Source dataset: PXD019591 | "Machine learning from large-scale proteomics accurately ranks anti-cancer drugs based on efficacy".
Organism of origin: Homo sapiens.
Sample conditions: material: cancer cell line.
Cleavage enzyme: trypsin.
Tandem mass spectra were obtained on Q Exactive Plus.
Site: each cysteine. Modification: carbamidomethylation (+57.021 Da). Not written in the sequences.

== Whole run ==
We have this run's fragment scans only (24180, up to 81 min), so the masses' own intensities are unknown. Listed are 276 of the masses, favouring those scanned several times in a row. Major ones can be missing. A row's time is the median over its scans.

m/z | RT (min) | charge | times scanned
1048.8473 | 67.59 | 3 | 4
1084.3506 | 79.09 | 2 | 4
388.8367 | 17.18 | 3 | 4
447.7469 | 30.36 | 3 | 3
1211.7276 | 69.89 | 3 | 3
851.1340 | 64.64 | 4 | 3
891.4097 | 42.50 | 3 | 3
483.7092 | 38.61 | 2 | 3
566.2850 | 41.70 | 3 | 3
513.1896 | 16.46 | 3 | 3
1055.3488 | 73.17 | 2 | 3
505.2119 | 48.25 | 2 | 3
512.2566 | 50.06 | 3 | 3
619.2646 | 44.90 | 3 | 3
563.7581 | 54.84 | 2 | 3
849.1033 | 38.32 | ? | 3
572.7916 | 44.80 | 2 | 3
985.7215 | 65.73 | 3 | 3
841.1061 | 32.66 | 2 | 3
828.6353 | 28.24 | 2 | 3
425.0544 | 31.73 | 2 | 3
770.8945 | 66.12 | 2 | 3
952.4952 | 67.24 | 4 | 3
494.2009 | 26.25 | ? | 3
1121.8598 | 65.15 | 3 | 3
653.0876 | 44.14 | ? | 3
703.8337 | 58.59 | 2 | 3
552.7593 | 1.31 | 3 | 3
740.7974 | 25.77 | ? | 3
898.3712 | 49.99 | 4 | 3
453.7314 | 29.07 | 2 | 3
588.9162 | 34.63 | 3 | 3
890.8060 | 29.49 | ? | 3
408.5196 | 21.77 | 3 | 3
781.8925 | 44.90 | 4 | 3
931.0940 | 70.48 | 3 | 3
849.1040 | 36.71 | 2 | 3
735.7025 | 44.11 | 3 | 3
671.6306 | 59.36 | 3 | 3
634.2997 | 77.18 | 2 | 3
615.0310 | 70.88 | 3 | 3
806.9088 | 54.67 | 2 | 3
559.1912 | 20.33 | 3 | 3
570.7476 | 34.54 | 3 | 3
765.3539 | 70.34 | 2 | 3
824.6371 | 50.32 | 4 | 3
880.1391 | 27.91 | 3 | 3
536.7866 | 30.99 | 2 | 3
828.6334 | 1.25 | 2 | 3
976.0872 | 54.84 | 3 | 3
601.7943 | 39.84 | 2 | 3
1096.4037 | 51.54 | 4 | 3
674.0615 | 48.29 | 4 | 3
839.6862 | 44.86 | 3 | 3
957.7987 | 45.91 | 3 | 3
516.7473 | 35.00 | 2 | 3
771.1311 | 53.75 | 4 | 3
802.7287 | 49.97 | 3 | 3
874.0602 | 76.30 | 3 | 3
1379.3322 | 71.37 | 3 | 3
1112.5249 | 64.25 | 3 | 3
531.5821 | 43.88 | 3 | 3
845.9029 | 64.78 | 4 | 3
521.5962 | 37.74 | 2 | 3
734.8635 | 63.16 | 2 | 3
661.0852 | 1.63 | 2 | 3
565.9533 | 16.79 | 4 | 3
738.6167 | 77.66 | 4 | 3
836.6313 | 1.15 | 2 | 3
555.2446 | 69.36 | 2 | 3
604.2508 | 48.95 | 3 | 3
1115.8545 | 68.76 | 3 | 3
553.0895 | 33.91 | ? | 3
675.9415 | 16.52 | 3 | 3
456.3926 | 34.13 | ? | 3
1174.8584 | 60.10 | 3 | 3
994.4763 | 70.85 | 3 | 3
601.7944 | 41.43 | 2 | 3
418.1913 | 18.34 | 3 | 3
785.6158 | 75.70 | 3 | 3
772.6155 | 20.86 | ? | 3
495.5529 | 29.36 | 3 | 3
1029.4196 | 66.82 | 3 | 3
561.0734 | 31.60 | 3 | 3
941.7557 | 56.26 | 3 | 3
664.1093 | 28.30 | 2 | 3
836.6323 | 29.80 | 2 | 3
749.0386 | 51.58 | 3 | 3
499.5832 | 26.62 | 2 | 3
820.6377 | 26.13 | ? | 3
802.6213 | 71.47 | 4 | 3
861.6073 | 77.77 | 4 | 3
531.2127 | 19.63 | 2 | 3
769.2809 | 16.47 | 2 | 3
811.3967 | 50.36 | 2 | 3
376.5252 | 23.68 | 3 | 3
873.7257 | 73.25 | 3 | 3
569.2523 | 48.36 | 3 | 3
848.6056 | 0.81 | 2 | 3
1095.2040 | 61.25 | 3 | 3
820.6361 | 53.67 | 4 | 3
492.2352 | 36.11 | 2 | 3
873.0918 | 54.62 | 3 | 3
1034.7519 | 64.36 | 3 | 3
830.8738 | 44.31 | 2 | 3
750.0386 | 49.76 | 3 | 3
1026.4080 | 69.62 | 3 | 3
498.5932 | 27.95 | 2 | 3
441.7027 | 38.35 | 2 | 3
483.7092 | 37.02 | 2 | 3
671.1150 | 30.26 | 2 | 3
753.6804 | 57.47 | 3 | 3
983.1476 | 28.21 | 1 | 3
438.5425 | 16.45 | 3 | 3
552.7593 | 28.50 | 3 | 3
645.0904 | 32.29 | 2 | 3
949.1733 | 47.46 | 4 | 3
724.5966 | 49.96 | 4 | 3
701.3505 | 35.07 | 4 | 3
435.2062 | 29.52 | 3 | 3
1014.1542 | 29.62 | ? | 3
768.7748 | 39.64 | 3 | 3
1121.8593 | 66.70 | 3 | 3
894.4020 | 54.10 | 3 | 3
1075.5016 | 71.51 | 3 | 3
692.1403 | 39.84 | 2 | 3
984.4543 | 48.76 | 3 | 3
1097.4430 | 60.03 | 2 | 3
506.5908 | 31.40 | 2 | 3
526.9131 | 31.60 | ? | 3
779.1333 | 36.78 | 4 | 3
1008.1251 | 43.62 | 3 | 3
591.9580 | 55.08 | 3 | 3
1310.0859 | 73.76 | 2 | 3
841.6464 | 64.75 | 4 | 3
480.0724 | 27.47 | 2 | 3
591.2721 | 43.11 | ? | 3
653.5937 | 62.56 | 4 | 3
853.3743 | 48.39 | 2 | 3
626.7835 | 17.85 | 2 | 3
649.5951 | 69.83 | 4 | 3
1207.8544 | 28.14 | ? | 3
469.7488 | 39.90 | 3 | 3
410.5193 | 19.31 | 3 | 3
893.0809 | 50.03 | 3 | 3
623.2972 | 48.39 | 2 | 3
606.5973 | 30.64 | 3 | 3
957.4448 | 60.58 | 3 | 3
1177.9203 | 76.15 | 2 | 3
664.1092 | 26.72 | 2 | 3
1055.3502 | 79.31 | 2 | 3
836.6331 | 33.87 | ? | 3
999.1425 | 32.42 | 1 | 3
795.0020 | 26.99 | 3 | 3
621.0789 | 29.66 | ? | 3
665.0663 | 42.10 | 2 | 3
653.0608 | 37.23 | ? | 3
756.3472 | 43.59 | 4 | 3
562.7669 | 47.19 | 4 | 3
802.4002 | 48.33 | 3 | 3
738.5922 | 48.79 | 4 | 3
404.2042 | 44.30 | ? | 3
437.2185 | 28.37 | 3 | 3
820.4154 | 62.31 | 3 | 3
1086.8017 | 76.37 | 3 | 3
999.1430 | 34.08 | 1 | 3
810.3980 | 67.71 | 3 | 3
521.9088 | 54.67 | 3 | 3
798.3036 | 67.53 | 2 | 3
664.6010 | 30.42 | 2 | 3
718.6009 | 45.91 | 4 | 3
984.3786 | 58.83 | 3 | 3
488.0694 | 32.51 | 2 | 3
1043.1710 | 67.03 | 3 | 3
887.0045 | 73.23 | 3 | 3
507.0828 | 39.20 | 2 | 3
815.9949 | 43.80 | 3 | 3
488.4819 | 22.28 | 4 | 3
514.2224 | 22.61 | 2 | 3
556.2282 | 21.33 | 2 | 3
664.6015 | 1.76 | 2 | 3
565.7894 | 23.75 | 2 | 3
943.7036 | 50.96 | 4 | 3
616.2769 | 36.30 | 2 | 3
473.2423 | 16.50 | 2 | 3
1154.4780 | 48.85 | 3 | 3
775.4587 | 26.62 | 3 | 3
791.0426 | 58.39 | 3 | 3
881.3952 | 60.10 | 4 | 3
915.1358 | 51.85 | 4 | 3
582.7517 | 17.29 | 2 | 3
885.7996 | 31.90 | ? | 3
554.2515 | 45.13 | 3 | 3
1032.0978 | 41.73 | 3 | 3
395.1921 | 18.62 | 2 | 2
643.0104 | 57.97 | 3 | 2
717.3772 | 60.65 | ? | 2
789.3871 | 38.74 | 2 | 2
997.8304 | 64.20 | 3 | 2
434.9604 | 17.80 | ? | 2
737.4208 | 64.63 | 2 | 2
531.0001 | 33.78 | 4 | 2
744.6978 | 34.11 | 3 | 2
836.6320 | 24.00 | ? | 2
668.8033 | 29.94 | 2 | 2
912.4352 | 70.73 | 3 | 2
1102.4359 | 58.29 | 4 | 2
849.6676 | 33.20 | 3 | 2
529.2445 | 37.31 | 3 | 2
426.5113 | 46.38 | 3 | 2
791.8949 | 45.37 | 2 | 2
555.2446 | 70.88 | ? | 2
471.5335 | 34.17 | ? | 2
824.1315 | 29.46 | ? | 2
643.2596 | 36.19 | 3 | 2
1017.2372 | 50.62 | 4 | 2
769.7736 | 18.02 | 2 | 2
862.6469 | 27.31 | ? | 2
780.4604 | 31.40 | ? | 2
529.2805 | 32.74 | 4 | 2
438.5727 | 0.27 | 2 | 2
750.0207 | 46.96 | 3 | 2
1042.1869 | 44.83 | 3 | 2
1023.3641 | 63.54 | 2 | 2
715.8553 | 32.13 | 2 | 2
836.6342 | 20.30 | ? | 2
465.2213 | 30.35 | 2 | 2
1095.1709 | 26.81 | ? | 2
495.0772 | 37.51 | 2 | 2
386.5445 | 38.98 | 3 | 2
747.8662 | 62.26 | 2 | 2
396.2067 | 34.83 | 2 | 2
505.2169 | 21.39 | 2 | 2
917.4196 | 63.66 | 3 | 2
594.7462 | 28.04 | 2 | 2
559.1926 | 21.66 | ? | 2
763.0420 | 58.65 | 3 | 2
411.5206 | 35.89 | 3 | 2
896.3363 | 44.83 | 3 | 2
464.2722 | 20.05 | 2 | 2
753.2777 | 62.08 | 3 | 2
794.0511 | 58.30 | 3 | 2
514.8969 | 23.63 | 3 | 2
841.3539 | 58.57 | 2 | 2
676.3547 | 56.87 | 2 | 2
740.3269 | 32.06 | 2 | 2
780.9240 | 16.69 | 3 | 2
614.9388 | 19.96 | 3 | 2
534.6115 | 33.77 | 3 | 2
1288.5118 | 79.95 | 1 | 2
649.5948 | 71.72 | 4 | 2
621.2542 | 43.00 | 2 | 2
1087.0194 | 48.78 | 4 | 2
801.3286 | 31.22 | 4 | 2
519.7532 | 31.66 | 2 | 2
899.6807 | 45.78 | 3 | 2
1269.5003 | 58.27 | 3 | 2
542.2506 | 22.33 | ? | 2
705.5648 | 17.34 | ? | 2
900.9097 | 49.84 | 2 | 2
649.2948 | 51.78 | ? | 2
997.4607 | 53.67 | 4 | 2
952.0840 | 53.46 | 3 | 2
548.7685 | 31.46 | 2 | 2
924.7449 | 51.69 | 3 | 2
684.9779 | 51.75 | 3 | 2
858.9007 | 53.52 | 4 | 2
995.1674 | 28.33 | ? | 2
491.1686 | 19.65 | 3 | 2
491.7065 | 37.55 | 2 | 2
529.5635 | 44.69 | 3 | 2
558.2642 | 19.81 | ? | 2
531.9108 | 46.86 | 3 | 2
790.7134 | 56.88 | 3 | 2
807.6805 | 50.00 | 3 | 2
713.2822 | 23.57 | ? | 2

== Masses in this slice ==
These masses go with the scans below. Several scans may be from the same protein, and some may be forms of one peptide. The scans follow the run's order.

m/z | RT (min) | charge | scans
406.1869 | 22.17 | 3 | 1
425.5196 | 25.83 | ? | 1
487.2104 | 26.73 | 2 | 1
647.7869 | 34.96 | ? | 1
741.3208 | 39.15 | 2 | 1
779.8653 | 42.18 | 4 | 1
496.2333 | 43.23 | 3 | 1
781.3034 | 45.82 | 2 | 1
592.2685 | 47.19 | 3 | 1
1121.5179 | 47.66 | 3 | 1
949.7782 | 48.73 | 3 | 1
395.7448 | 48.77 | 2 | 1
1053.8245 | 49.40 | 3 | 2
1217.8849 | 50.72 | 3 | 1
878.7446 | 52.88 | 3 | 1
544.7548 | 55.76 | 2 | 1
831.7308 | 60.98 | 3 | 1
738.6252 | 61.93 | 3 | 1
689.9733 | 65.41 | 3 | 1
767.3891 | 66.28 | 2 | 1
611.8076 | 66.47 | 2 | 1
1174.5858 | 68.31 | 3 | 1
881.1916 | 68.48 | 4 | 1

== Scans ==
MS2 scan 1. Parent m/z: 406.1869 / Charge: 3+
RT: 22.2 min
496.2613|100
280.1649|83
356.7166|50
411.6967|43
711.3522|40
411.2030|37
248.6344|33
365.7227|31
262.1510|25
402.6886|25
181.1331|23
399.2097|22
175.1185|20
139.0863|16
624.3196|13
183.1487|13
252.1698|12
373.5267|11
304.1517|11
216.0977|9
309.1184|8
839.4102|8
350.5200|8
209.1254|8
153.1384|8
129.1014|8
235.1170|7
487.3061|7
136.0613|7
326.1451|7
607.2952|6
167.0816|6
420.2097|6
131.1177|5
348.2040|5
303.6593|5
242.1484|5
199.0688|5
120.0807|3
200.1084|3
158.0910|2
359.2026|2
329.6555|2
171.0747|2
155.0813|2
Candidate: S[Phospho]PLQSQPHSR - 99%
Protein: Ena/VASP-like protein (EVL, Q9UI08)
Peak assignments:
158.0910,y1-NH3
167.0816,b2-H3PO4
175.1185,y1
200.1084,y3++
216.0977,internal QS
235.1170,internal PH
242.1484,internal LQ
248.6344,y4++
262.1510,y2
280.1649,b3-H3PO4
303.6593,y5-H2O++
304.1517,y5-NH3++
350.5200,y9+++
373.5267,prec-H3PO4+++
399.2097,y3
411.2030,y7-H2O++
411.6967,y7-NH3++
420.2097,y7++
496.2613,y4
607.2952,y5-NH3
624.3196,y5
711.3522,y6
839.4102,y7

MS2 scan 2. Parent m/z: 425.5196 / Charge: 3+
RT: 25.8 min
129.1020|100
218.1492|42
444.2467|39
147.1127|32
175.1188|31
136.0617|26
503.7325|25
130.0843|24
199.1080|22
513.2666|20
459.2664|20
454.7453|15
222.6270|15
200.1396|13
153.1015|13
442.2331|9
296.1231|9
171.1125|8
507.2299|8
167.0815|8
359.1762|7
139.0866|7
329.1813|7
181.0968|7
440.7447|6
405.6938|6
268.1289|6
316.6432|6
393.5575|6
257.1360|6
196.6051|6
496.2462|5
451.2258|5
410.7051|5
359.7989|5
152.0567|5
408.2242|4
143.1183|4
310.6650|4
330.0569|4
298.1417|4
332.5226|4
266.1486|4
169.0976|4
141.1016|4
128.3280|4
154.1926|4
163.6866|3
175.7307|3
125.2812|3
Candidate: T[Phospho]PSVAKS[Phospho]PEAK - 60% or TPS[Phospho]VAKS[Phospho]PEAK - 35%
Protein: Ena/VASP-like protein (EVL, Q9UI08)
Peak assignments (top candidate):
129.1020,y1-H2O
130.0843,y1-NH3
147.1127,y1
181.0968,b2-H3PO4
200.1396,y2-H2O
218.1492,y2
222.6270,y4++
257.1360,y5-H3PO4++
268.1289,b3-H3PO4
298.1417,internal PEA
329.1813,y3-H2O
405.6938,y7++
444.2467,y4
513.2666,y5-H3PO4

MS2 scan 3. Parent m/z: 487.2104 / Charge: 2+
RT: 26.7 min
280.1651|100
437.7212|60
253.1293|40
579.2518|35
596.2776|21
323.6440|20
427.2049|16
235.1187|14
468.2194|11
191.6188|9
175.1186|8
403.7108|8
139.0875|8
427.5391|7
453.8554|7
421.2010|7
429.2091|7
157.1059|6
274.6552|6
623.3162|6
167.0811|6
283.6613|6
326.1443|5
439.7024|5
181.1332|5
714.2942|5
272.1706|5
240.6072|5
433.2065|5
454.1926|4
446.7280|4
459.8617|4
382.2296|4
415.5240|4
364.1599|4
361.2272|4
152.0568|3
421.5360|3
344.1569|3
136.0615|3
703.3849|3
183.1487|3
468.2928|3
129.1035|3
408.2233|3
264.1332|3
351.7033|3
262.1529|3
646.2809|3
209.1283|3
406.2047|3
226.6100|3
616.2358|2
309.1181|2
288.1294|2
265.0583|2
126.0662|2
Compared with scan 1, the neutral mass is about 243.13 Da lighter. Moved by the same mass: that scan's y4 to 253.1293 (y2 here), y6 to 468.2194 (y4 here), y7 to 596.2776 (y5 here).
Candidate: S[Phospho]PLQSQPH - 99%
Protein: Ena/VASP-like protein (EVL, Q9UI08)
Peak assignments:
167.0811,b2-H3PO4
235.1187,y2-H2O
253.1293,y2
265.0583,b2
280.1651,b3-H3PO4
326.1443,internal QSQ-H2O
344.1569,internal QSQ
364.1599,y3-NH3
403.7108,y7++
408.2233,b4-H3PO4
468.2194,y4
579.2518,y5-NH3
596.2776,y5
623.3162,b6-H3PO4

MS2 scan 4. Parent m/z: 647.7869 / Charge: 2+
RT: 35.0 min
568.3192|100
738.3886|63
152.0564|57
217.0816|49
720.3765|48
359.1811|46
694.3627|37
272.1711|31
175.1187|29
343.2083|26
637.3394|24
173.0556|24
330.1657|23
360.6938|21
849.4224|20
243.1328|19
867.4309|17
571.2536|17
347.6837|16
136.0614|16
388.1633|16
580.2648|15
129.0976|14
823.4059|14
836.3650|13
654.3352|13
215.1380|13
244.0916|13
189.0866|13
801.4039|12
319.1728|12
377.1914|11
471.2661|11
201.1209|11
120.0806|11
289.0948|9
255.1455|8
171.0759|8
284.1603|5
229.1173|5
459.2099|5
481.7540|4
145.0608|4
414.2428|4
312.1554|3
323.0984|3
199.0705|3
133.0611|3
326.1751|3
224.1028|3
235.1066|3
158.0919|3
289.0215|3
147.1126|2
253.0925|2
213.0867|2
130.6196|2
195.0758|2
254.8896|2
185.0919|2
Candidate: TDLETS[Phospho]PGAAPR - 98%
Protein: Capping protein, Arp2/3 and myosin-I linker protein 2 (CARMIL2, Q6F5E8)
Peak assignments:
158.0919,y1-NH3
175.1187,y1
189.0866,a2
199.0705,b2-H2O
201.1209,internal DL-CO
215.1380,internal LE-CO
217.0816,b2
229.1173,internal DL
243.1328,internal LE
255.1455,y2-NH3
272.1711,y2
312.1554,b3-H2O
319.1728,y7-H3PO4++
330.1657,b3
343.2083,y3
414.2428,y4
459.2099,b4
471.2661,y5
568.3192,y6
637.3394,y7-H3PO4
738.3886,y8-H3PO4
836.3650,y8
867.4309,y9-H3PO4

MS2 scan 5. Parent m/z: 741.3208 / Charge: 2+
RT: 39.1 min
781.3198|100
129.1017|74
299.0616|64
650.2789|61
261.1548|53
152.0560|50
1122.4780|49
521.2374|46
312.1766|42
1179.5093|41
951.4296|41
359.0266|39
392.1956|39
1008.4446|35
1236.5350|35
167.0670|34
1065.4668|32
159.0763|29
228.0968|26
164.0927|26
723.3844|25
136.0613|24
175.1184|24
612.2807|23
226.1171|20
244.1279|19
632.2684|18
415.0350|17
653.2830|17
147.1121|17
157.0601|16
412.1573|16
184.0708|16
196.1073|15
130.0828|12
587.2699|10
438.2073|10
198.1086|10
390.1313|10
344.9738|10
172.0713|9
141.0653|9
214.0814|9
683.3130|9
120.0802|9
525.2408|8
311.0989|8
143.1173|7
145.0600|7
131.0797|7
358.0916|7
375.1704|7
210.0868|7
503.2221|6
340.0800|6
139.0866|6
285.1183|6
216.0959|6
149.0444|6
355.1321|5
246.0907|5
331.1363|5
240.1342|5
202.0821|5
Candidate: ASSGGGGGGLMEEMNK - 99%
Protein: Ena/VASP-like protein (EVL, Q9UI08)
Peak assignments:
129.1017,y1-H2O
131.0797,a2
141.0653,b2-H2O
145.0600,internal SG
147.1121,y1
159.0763,b2
172.0713,internal GGG
184.0708,internal SGG-H2O
202.0821,internal SGG
228.0968,b3-H2O
244.1279,y2-NH3
246.0907,internal MN
261.1548,y2
285.1183,b4-H2O
375.1704,y3-NH3
390.1313,internal MEE
392.1956,y3
503.2221,y4-H2O
521.2374,y4
632.2684,y5-H2O
650.2789,y5
653.2830,y14-H2O++
683.3130,b10-H2O
781.3198,y6
951.4296,y8
1008.4446,y9
1065.4668,y10
1122.4780,y11
1179.5093,y12
1236.5350,y13

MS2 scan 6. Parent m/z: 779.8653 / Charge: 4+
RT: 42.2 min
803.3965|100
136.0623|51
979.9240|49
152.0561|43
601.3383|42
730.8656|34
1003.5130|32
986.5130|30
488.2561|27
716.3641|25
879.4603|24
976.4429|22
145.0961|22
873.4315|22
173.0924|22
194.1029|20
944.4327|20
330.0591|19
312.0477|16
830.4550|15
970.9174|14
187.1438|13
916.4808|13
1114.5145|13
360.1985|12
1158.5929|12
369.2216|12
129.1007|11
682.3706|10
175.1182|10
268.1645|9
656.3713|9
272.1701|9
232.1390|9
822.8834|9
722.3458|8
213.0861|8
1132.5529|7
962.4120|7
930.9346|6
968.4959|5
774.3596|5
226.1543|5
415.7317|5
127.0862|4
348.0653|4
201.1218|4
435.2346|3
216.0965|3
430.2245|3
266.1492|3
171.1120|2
Candidate: ATLGTNGHHGLVPKENDY[Phospho]ESISDLQQGR - 95%
Protein: Phosphoprotein associated with glycosphingolipid-enriched microdomains 1 (PAG1, Q9NWQ8)
Peak assignments:
145.0961,a2
171.1120,internal LG
173.0924,b2
175.1182,y1
201.1218,internal SI
216.0965,internal TN
226.1543,internal PK
232.1390,y2
268.1645,b3-H2O
360.1985,y3
488.2561,y4
601.3383,y5
716.3641,y6
803.3965,y7
916.4808,y8
944.4327,y25+++
970.9174,y16-H2O++
979.9240,y16++
1003.5130,y9
1114.5145,y19++
1132.5529,y10
1158.5929,b12

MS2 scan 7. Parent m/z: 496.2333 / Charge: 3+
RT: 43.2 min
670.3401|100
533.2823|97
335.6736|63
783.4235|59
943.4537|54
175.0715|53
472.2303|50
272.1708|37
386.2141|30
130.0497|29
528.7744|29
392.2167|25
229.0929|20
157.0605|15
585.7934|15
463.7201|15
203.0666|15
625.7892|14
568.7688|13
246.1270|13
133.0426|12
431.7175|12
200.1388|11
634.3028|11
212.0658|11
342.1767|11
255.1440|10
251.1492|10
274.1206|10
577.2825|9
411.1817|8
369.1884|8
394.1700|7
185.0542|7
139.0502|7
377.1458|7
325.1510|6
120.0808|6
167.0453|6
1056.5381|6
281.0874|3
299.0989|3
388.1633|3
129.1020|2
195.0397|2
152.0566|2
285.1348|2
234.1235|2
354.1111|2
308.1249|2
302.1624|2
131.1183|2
Candidate: DSNNLCLHFNPR - 99%
Protein: Galectin-1 (LGALS1, P09382)
Peak assignments:
120.0808,immonium F
133.0426,immonium C(cam)
175.0715,a2
185.0542,b2-H2O
203.0666,b2
229.0929,internal NN
246.1270,internal LC-CO
251.1492,internal LH
255.1440,y2-NH3
272.1708,y2
274.1206,internal LC
285.1348,internal HF
299.0989,b3-H2O
335.6736,y5++
342.1767,internal NNL
369.1884,y3-NH3
386.2141,y3
388.1633,internal NLC
392.2167,y6++
411.1817,internal CLH
463.7201,y7-NH3++
472.2303,y7++
528.7744,y8++
533.2823,y4
577.2825,y9-NH3++
585.7934,y9++
634.3028,y10-NH3++
670.3401,y5
783.4235,y6
943.4537,y7
1056.5381,y8

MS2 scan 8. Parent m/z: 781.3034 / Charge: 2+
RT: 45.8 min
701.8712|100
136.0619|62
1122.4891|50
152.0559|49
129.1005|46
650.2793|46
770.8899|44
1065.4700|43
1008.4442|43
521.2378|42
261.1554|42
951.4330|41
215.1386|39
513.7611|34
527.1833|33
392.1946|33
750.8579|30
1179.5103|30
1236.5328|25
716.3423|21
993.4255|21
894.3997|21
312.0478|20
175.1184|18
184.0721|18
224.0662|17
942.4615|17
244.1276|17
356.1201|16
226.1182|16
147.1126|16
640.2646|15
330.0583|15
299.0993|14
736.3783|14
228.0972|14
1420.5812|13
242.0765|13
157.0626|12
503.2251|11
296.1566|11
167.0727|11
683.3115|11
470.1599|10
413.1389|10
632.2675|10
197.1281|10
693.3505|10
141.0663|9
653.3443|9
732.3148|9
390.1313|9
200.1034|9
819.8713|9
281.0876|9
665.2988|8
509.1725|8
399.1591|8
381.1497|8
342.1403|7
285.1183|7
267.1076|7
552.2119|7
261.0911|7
Against scan 5, this peptide measures about 79.97 Da heavier. Recurring here: that scan's y4, y5, y8, y9, y10, y11, y12 and y13.
Candidate: AS[Phospho]SGGGGGGLMEEMNK - 80% or ASS[Phospho]GGGGGGLMEEMNK - 20%
Protein: Ena/VASP-like protein (EVL, Q9UI08)
Peak assignments (top candidate):
129.1005,y1-H2O
141.0663,b2-H3PO4
147.1126,y1
228.0972,b3-H3PO4
244.1276,y2-NH3
261.1554,y2
285.1183,b4-H3PO4
342.1403,b5-H3PO4
390.1313,internal MEE
392.1946,y3
399.1591,b6-H3PO4
503.2251,y4-H2O
521.2378,y4
632.2675,y5-H2O
650.2793,y5
683.3115,b10-H3PO4
732.3148,prec-H3PO4++
894.3997,y7
951.4330,y8
1008.4442,y9
1065.4700,y10
1122.4891,y11
1179.5103,y12
1236.5328,y13

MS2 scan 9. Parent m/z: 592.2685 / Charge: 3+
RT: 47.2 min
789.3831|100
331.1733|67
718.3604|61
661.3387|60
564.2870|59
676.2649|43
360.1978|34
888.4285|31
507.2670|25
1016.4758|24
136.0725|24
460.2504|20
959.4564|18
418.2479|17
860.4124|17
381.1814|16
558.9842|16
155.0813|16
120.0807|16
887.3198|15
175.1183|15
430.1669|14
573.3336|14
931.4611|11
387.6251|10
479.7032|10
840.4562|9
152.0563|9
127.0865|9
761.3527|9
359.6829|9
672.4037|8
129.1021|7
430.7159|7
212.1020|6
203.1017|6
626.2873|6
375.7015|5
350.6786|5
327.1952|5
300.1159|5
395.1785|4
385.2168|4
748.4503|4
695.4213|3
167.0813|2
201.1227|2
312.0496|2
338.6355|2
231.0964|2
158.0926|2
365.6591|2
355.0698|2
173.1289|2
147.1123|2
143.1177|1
Candidate: YGS[Phospho]RDDLVAGPGFGGAR - 99%
Protein: Palmitoyltransferase ZDHHC8 (ZDHHC8, Q9ULC8)
Peak assignments:
120.0807,immonium F
127.0865,internal GP-CO
155.0813,internal GP
158.0926,y1-NH3
175.1183,y1
212.1020,internal GPG
331.1733,y7++
338.6355,b6-H3PO4++
359.6829,y8++
360.1978,y4
387.6251,b6++
395.1785,b7-H3PO4++
507.2670,y5
564.2870,y6
661.3387,y7
676.2649,b6-H3PO4
718.3604,y8
887.3198,b7
959.4564,b9-H3PO4
1016.4758,b10-H3PO4

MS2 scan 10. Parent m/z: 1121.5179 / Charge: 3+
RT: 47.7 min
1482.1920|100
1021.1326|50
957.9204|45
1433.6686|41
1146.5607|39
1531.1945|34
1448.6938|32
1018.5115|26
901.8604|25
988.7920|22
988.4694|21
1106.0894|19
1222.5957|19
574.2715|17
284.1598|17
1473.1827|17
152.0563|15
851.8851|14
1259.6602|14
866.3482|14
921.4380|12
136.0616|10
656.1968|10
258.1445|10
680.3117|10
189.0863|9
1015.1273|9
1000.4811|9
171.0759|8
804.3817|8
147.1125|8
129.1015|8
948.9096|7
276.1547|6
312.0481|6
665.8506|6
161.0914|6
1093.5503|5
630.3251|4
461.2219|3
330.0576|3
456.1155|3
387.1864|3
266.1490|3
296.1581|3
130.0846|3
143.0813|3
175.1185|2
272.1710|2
Candidate: STLPPAGRPSEEPEPDY[Phospho]EAIQTLNREEEK - 85%
Protein: Phosphoprotein associated with glycosphingolipid-enriched microdomains 1 (PAG1, Q9NWQ8)
Peak assignments:
129.1015,y1-H2O
130.0846,y1-NH3
147.1125,y1
161.0914,a2
171.0759,b2-H2O
189.0863,b2
258.1445,y2-H2O
266.1490,internal PPA
276.1547,y2
284.1598,b3-H2O
387.1864,y3-H2O
456.1155,internal PDY[Phospho]
630.3251,y10++
656.1968,internal PDY[Phospho]EA
665.8506,y11++
804.3817,y6
851.8851,y13++
948.9096,y15-H2O++
957.9204,y15++
1018.5115,y8
1021.1326,y26+++
1093.5503,b11
1146.5607,y9
1222.5957,b12
1259.6602,y10
1448.6938,b14
1531.1945,y26++

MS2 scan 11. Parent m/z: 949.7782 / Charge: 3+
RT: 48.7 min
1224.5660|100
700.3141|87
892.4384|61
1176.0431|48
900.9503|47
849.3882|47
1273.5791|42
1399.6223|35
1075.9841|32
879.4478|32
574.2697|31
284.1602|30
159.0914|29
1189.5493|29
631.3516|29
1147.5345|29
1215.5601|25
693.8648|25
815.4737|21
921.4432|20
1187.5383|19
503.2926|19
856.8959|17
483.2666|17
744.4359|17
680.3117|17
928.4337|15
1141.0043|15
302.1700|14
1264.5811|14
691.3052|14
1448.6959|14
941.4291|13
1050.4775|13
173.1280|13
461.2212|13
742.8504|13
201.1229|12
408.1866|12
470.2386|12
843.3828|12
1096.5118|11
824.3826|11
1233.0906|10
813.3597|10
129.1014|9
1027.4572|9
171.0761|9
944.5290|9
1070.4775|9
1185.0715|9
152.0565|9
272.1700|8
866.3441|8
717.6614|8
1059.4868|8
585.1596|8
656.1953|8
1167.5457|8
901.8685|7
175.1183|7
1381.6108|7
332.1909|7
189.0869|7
Compared with scan 10, this peptide measures about 515.22 Da lighter. Shared peaks include that scan's b2 and b14. Moved by the same mass, divided by the ion's charge: scan 10's y8 to 503.2926 (y4 here), y9 to 631.3516 (y5 here), y10 to 744.4359 (y6 here), y15++ to 700.3141 (y11++ here), y26++ to 1273.5791 (y22++ here).
Candidate: STLPPAGRPSEEPEPDY[Phospho]EAIQTLNR - 99%
Protein: Phosphoprotein associated with glycosphingolipid-enriched microdomains 1 (PAG1, Q9NWQ8)
Peak assignments:
171.0761,b2-H2O
175.1183,y1
189.0869,b2
284.1602,b3-H2O
302.1700,b3
470.2386,internal RPSE
503.2926,y4
585.1596,internal EPDY[Phospho]
631.3516,y5
656.1953,internal PDY[Phospho]EA
691.3052,y11-H2O++
700.3141,y11++
744.4359,y6
813.3597,y13++
815.4737,y7
849.3882,y22+++
1141.0043,y19++
1187.5383,y9
1264.5811,y22-H2O++
1273.5791,y22++
1381.6108,y11-H2O
1399.6223,y11
1448.6959,b14

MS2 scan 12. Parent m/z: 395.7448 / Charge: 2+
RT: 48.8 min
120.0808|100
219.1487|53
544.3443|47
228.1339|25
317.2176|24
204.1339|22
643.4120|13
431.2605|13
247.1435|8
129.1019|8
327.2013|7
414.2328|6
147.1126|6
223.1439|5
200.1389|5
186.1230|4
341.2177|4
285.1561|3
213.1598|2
Candidate: FVLNLGK - 99%
Protein: Galectin-1 (LGALS1, P09382)
Peak assignments:
120.0808,immonium F
129.1019,y1-H2O
147.1126,y1
186.1230,y2-H2O
200.1389,internal LN-CO
204.1339,y2
213.1598,internal VL
219.1487,a2
228.1339,internal LN
247.1435,b2
285.1561,internal NLG
317.2176,y3
327.2013,internal VLN
341.2177,internal LNL
414.2328,y4-NH3
431.2605,y4
544.3443,y5
643.4120,y6

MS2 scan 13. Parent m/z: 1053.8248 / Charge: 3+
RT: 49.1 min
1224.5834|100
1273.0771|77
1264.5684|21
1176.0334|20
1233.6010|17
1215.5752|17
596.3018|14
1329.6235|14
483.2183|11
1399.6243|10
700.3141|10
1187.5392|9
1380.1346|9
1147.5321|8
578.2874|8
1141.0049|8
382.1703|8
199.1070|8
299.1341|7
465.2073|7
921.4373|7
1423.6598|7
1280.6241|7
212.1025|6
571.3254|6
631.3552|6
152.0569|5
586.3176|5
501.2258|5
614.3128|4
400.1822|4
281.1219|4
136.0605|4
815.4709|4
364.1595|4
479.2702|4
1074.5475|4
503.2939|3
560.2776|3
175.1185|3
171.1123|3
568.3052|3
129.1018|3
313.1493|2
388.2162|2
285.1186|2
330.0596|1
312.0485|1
Compared with scan 11, this peptide measures about 312.14 Da heavier. The peaks in common include scan 11's y1, y4, y5, y7, y9, y11, y11++ and y19++. Moved by the same mass: that scan's b2 to 501.2258 (b5 here), b3 to 614.3128 (b6 here).
Candidate: TPNSTLPPAGRPSEEPEPDY[Phospho]EAIQTLNR - 90%
Protein: Phosphoprotein associated with glycosphingolipid-enriched microdomains 1 (PAG1, Q9NWQ8)
Peak assignments:
171.1123,a2
175.1185,y1
199.1070,b2
281.1219,internal PNS-H2O
299.1341,internal PNS
313.1493,b3
382.1703,b4-H2O
400.1822,b4
479.2702,internal PPAGR
483.2183,b5-H2O
501.2258,b5
503.2939,y4
586.3176,b12-H2O++
596.3018,b6-H2O
614.3128,b6
631.3552,y5
700.3141,y11++
815.4709,y7
1141.0049,y19++
1187.5392,y9
1264.5684,y22-H2O++
1399.6243,y11

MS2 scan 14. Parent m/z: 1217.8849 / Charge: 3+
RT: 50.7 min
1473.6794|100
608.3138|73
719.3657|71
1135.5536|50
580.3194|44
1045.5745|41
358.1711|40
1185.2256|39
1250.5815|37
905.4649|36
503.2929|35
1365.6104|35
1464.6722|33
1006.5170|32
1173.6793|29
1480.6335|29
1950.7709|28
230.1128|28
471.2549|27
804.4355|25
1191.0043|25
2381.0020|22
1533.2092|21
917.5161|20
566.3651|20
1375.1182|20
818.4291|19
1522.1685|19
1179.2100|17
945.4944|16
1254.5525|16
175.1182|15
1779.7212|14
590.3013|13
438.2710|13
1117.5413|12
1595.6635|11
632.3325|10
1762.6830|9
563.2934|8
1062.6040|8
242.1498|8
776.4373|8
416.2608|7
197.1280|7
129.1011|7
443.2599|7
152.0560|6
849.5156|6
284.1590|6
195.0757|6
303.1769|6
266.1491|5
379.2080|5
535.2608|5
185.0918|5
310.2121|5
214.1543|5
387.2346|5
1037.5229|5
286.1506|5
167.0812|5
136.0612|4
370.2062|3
Candidate: TQQLHPVLQKPSVFGNDS[Phospho]DDDDETSVSESLQR - 95%
Protein: Nuclear speckle splicing regulatory protein 1 (NSRP1, Q9H0G5)
Peak assignments:
167.0812,internal PS-H2O
175.1182,y1
185.0918,internal PS
197.1280,internal PV
214.1543,internal QL-CO
230.1128,b2
242.1498,internal QL
266.1491,internal PSV-H2O
284.1590,internal PSV
286.1506,y2-NH3
303.1769,y2
310.2121,internal PVL
358.1711,b3
370.2062,internal QQL
379.2080,internal QLH
416.2608,y3
438.2710,internal PVLQ
443.2599,a4
471.2549,b4
503.2929,y4
566.3651,internal PVLQK
580.3194,a5
590.3013,b5-H2O
608.3138,b5
632.3325,y5
719.3657,y6
776.4373,a7
804.4355,b7
818.4291,y7
905.4649,y8
917.5161,b8
945.4944,b17++
1006.5170,y9
1037.5229,b19-H3PO4++
1045.5745,b9
1117.5413,y10-H2O
1135.5536,y10
1173.6793,b10
1185.2256,prec-H3PO4+++
1191.0043,y22-H3PO4++
1250.5815,y11
1365.6104,y12
1473.6794,y27-H3PO4++
1480.6335,y13
1595.6635,y14
1779.7212,y16-H3PO4
1950.7709,y18-H3PO4
2381.0020,y22-H3PO4

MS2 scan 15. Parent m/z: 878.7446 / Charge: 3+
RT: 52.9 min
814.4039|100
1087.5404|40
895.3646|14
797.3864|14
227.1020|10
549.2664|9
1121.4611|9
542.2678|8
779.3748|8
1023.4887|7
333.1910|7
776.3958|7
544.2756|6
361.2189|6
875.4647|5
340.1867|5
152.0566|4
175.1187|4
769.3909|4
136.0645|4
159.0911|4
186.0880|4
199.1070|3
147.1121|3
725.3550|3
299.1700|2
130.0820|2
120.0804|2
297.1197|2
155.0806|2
Candidate: RQSST[Phospho]PSAPELGQQPDVNISEWK - 45% or RQSS[Phospho]TPSAPELGQQPDVNISEWK - 20% or RQS[Phospho]STPSAPELGQQPDVNISEWK - 15% or RQSSTPS[Phospho]APELGQQPDVNISEWK - 10%
Protein: Isoform 2 of Phosphorylase b kinase regulatory subunit beta (PHKB, Q93100-2) (or a close relative)
Peak assignments (top candidate):
147.1121,y1
159.0911,immonium W
186.0880,internal GQ
199.1070,internal PE-CO
227.1020,internal PE
299.1700,internal LGQ
333.1910,y2
340.1867,internal PEL
542.2678,b5-H3PO4
544.2756,y9++
549.2664,y4
725.3550,b14-H3PO4++
776.3958,y6
797.3864,b8-H3PO4
875.4647,y7
895.3646,b8
1023.4887,b10-H3PO4
1087.5404,y9
1121.4611,b10

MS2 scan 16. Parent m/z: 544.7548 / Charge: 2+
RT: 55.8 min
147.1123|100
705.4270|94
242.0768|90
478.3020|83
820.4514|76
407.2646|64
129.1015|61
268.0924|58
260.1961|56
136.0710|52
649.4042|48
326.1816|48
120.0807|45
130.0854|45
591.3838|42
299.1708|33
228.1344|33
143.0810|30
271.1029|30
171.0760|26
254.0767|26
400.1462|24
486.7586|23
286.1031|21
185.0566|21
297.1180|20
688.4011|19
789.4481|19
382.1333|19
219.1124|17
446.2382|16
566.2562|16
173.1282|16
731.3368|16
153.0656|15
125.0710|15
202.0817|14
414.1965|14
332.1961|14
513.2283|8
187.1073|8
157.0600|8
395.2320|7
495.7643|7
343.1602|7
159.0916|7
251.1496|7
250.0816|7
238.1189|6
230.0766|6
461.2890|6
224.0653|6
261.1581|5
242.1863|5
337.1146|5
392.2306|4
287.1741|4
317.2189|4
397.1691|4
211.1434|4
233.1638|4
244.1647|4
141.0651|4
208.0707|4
Candidate: S[Phospho]TDNLAFLK - 75% or ST[Phospho]DNLAFLK - 20%
Protein: Isoform 6 of Spermatogenesis-associated protein 13 (SPATA13, Q96N96-6)
Peak assignments (top candidate):
120.0807,immonium F
129.1015,y1-H2O
130.0854,y1-NH3
147.1123,y1
171.0760,b2-H3PO4
202.0817,internal DN-CO
219.1124,internal AF
228.1344,internal NL
230.0766,internal DN
233.1638,internal FL-CO
242.1863,y2-H2O
260.1961,y2
261.1581,internal FL
286.1031,b3-H3PO4
299.1708,internal NLA
332.1961,internal LAF
343.1602,internal DNL
400.1462,b4-H3PO4
407.2646,y3
414.1965,internal DNLA
446.2382,internal NLAF
478.3020,y4
495.7643,prec-H3PO4++
513.2283,b5-H3PO4
591.3838,y5
688.4011,y6-NH3
705.4270,y6
731.3368,b7-H3PO4
820.4514,y7

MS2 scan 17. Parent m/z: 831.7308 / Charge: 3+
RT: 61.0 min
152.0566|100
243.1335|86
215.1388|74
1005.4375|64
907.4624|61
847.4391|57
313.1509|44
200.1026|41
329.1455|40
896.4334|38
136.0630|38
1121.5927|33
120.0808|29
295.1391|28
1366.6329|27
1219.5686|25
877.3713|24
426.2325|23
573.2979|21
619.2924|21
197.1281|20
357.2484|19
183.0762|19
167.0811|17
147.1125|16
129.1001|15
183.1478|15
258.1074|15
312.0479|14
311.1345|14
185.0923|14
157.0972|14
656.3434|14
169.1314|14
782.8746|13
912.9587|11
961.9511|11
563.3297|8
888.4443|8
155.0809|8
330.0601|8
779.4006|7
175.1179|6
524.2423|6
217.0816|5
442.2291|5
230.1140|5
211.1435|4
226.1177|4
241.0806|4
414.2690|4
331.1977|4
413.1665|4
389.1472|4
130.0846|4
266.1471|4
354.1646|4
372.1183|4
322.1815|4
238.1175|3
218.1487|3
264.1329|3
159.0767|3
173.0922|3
Candidate: LEAQEMPSQLFTLGASEHS[Phospho]PLK - 99%
Protein: Nectin-2 (NECTIN2, Q92692)
Peak assignments:
120.0808,immonium F
129.1001,y1-H2O
130.0846,y1-NH3
147.1125,y1
157.0972,internal PS-CO
159.0767,internal AS
167.0811,internal PS-H2O
183.1478,internal PL-CO
185.0923,internal PS
200.1026,internal AQ
211.1435,internal PL
215.1388,a2
217.0816,internal SE
230.1140,internal QE-CO
243.1335,b2
258.1074,internal QE
295.1391,internal PSQ-H2O
311.1345,internal EAQ-H2O
313.1509,internal PSQ
329.1455,internal EAQ
357.2484,y3
389.1472,internal QEM
426.2325,internal PSQL
442.2291,b4
524.2423,y4
563.3297,y5-H3PO4
573.2979,internal PSQLF
779.4006,y7-H3PO4
847.4391,y16-H3PO4++
877.3713,y7
896.4334,y16++
907.4624,y9-H3PO4
912.9587,y17-H3PO4++
961.9511,y17++
1005.4375,y9
1121.5927,y11-H3PO4
1219.5686,y11
1366.6329,y12

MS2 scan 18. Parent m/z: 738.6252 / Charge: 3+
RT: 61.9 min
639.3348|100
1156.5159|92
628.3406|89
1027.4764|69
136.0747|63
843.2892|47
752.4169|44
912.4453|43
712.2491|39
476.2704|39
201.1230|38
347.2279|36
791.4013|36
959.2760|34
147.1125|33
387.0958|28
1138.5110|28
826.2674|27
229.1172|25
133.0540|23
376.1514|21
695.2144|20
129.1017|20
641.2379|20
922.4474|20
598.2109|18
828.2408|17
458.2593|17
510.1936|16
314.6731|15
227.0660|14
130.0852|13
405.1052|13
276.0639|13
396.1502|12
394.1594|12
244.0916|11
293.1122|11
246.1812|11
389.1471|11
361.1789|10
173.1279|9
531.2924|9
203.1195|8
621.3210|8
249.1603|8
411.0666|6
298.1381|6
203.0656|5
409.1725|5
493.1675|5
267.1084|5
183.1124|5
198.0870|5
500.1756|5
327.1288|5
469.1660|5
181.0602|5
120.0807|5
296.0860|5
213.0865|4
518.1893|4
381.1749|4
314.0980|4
Candidate: DSSS[Phospho]QENMVEDCLYETVK - 55% or DSS[Phospho]SQENMVEDCLYETVK - 40% or DS[Phospho]SSQENMVEDCLYETVK - 5%
Protein: Phosphoprotein associated with glycosphingolipid-enriched microdomains 1 (PAG1, Q9NWQ8)
Peak assignments (top candidate):
129.1017,y1-H2O
130.0852,y1-NH3
136.0747,immonium Y
147.1125,y1
173.1279,internal TV-CO
183.1124,internal TV-H2O
201.1230,internal TV
203.0656,b2
229.1172,internal VE
244.0916,internal EN
246.1812,y2
276.0639,internal DC
293.1122,internal YE
347.2279,y3
376.1514,internal YET-H2O
387.0958,internal EDC-H2O
389.1471,internal DCL
394.1594,internal YET
405.1052,internal EDC
458.2593,y4-H2O
476.2704,y4
518.1893,internal EDCL
621.3210,y5-H2O
639.3348,y5
752.4169,y6
828.2408,b7
912.4453,y7
959.2760,b8
1027.4764,y8
1138.5110,y9-H2O
1156.5159,y9

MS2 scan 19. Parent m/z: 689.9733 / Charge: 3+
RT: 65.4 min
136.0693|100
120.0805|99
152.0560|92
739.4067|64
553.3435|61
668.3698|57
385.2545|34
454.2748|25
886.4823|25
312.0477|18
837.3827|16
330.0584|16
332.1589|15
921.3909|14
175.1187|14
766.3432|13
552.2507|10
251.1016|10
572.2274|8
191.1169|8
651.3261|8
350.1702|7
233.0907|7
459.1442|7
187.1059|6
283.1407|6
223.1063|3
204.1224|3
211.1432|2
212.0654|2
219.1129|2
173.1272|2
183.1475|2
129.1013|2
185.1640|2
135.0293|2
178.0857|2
Candidate: YSVLNNDDYFADVS[Phospho]PLR - 99%
Protein: Lysine-rich nucleolar protein 1 (KNOP1, Q1ED39)
Peak assignments:
120.0805,immonium F
175.1187,y1
183.1475,internal PL-CO
187.1059,internal SV
191.1169,internal FA-CO
211.1432,internal PL
219.1129,internal FA
223.1063,a2
233.0907,b2-H2O
251.1016,b2
332.1589,b3-H2O
350.1702,b3
385.2545,y3
454.2748,y4-H3PO4
459.1442,internal NNDD
552.2507,y4
553.3435,y5-H3PO4
651.3261,y5
668.3698,y6-H3PO4
739.4067,y7-H3PO4
766.3432,y6
837.3827,y7
886.4823,y8-H3PO4
921.3909,b8

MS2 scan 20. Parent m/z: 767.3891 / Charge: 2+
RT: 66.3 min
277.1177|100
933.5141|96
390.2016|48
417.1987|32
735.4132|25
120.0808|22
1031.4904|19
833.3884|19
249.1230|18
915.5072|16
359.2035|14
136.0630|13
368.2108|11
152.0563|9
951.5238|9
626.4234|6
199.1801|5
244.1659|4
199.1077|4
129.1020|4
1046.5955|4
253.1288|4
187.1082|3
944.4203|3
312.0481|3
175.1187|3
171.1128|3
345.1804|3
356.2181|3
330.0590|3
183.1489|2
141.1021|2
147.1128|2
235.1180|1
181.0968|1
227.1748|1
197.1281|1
Candidate: FELLPTPPLS[Phospho]PSR - 98%
Protein: Myc proto-oncogene protein (MYC, P01106) (or a close relative)
Peak assignments:
120.0808,immonium F
171.1128,internal PT-CO
175.1187,y1
181.0968,internal PT-H2O
199.1077,internal PT
199.1801,internal LL-CO
227.1748,internal LL
249.1230,a2
277.1177,b2
356.2181,internal ELL
359.2035,y3
368.2108,y7-H3PO4++
390.2016,b3
417.1987,y7++
735.4132,y7-H3PO4
833.3884,y7
933.5141,y9-H3PO4
1031.4904,y9
1046.5955,y10-H3PO4

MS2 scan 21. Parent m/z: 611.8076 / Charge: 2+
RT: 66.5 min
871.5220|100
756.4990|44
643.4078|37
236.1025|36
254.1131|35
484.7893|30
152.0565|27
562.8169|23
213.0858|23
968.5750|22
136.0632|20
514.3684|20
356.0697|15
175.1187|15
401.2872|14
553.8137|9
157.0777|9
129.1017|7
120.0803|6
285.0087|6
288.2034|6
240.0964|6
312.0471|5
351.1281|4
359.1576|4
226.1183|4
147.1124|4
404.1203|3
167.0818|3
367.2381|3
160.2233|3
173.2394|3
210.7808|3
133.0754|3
Candidate: SS[Phospho]PDLELLLR - 75% or S[Phospho]SPDLELLLR - 20%
Protein: Solute carrier family 35 member C2 (SLC35C2, Q9NQQ7)
Peak assignments (top candidate):
175.1187,y1
213.0858,internal PD
254.1131,b3-H3PO4
288.2034,y2
401.2872,y3
484.7893,y8++
514.3684,y4
562.8169,prec-H3PO4++
643.4078,y5
756.4990,y6
871.5220,y7
968.5750,y8

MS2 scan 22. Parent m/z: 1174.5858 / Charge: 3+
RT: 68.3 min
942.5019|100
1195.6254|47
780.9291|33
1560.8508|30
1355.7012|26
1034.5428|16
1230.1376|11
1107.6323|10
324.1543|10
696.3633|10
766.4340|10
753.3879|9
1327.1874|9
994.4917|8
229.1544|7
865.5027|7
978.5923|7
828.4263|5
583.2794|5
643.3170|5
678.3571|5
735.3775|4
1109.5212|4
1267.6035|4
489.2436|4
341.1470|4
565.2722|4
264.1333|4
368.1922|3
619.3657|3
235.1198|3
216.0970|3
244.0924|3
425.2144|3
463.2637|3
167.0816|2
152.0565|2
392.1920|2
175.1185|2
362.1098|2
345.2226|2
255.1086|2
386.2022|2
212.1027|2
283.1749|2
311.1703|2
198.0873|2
Candidate: GGTLGGGTLGPPS[Phospho]PPGAPSPPEPGGEIELVFRPHPL - 90%
Protein: E3 ubiquitin-protein ligase RING1 (RING1, Q06587)
Peak assignments:
198.0873,b3-H2O
212.1027,internal PGG
216.0970,b3
229.1544,y2
235.1198,internal PH
244.0924,internal GGE
311.1703,b4-H2O
324.1543,internal PPE
341.1470,internal EPGG
362.1098,internal PPS[Phospho]
368.1922,b5-H2O
386.2022,b5
425.2144,b6-H2O
463.2637,y4
583.2794,b8-H2O
619.3657,y5
696.3633,b9-H2O
753.3879,b10-H2O
766.4340,y6
780.9291,y14++
865.5027,y7
942.5019,y17++
978.5923,y8
1034.5428,y19++
1107.6323,y9
1195.6254,y23++
1230.1376,y24-H3PO4++
1327.1874,y26-H3PO4++
1355.7012,y27-H3PO4++
1560.8508,y14

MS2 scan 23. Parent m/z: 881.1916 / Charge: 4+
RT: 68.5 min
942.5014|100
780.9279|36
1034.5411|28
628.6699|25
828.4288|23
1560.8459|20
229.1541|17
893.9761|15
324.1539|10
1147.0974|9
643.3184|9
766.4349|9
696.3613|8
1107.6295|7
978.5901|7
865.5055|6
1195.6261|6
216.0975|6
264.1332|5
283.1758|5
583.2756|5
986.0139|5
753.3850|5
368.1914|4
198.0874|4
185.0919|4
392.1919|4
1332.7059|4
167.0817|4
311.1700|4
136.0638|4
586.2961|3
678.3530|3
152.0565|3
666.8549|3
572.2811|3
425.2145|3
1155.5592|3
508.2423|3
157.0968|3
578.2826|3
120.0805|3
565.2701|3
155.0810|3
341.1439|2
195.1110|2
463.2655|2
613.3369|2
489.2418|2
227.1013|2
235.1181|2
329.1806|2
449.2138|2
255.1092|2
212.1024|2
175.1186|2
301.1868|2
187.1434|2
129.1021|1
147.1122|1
Candidate: GGTLGGGTLGPPS[Phospho]PPGAPSPPEPGGEIELVFRPHPL - 50% or GGTLGGGT[Phospho]LGPPSPPGAPSPPEPGGEIELVFRPHPL - 40%
Protein: E3 ubiquitin-protein ligase RING1 (RING1, Q06587)
Peak assignments (top candidate):
120.0805,immonium F
155.0810,internal GP
157.0968,internal PS-CO
167.0817,internal PS-H2O
185.0919,internal PS
195.1110,internal PP
198.0874,b3-H2O
212.1024,internal PGG
216.0975,b3
227.1013,internal PE
229.1541,y2
235.1181,internal PH
301.1868,a4
311.1700,b4-H2O
324.1539,internal PPE
329.1806,b4
341.1439,internal EPGG
368.1914,b5-H2O
425.2145,b6-H2O
463.2655,y4
508.2423,internal PSPPE
583.2756,b8-H2O
628.6699,y17+++
696.3613,b9-H2O
753.3850,b10-H2O
766.4349,y6
780.9279,y14++
865.5055,y7
893.9761,y16++
942.5014,y17++
978.5901,y8
986.0139,y18++
1034.5411,y19++
1107.6295,y9
1147.0974,y22++
1195.6261,y23++
1560.8459,y14

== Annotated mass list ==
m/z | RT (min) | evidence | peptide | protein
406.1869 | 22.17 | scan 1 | S[Phospho]PLQSQPHSR | EVL
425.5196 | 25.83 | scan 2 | T[Phospho]PSVAKS[Phospho]PEAK (site uncertain) | EVL
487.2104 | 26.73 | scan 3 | S[Phospho]PLQSQPH | EVL
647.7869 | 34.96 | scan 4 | TDLETS[Phospho]PGAAPR | CARMIL2
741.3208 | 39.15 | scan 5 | ASSGGGGGGLMEEMNK | EVL
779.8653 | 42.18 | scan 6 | ATLGTNGHHGLVPKENDY[Phospho]ESISDLQQGR | PAG1
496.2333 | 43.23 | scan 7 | DSNNLCLHFNPR | LGALS1
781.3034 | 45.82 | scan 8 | AS[Phospho]SGGGGGGLMEEMNK (site uncertain) | EVL
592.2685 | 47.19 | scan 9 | YGS[Phospho]RDDLVAGPGFGGAR | ZDHHC8
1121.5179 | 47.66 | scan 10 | STLPPAGRPSEEPEPDY[Phospho]EAIQTLNREEEK | PAG1
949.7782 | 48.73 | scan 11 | STLPPAGRPSEEPEPDY[Phospho]EAIQTLNR | PAG1
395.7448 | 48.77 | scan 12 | FVLNLGK | LGALS1
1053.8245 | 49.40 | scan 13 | TPNSTLPPAGRPSEEPEPDY[Phospho]EAIQTLNR | PAG1
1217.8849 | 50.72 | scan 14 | TQQLHPVLQKPSVFGNDS[Phospho]DDDDETSVSESLQR | NSRP1
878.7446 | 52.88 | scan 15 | RQSST[Phospho]PSAPELGQQPDVNISEWK (site uncertain) | PHKB (or a close relative)
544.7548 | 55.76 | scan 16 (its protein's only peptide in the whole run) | S[Phospho]TDNLAFLK (site uncertain) | SPATA13 (rests on one peptide)
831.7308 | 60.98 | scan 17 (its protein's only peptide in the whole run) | LEAQEMPSQLFTLGASEHS[Phospho]PLK | NECTIN2 (rests on one peptide)
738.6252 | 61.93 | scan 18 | DSSS[Phospho]QENMVEDCLYETVK (site uncertain) | PAG1
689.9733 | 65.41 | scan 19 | YSVLNNDDYFADVS[Phospho]PLR | KNOP1
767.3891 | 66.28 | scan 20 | FELLPTPPLS[Phospho]PSR | MYC (or a close relative)
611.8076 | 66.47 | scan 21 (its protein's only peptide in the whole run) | SS[Phospho]PDLELLLR (site uncertain) | SLC35C2 (rests on one peptide)
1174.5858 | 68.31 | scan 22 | GGTLGGGTLGPPS[Phospho]PPGAPSPPEPGGEIELVFRPHPL | RING1
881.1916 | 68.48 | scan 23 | GGTLGGGTLGPPS[Phospho]PPGAPSPPEPGGEIELVFRPHPL (site uncertain) | RING1

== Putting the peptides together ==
- Scans 1, 2, 3, 5 and 8: 4 peptides of Ena/VASP-like protein (EVL, Q9UI08). These scans cover residues 258-273 and 343-363 of its 416 residues.
- Scans 6, 10, 11, 13 and 18: 5 peptides of Phosphoprotein associated with glycosphingolipid-enriched microdomains 1 (PAG1, Q9NWQ8). These scans cover residues 168-185 and 368-427 of its 432 residues.
- Scans 7 and 12: 2 peptides of Galectin-1 (LGALS1, P09382). These scans cover residues 31-49 of its 135 residues.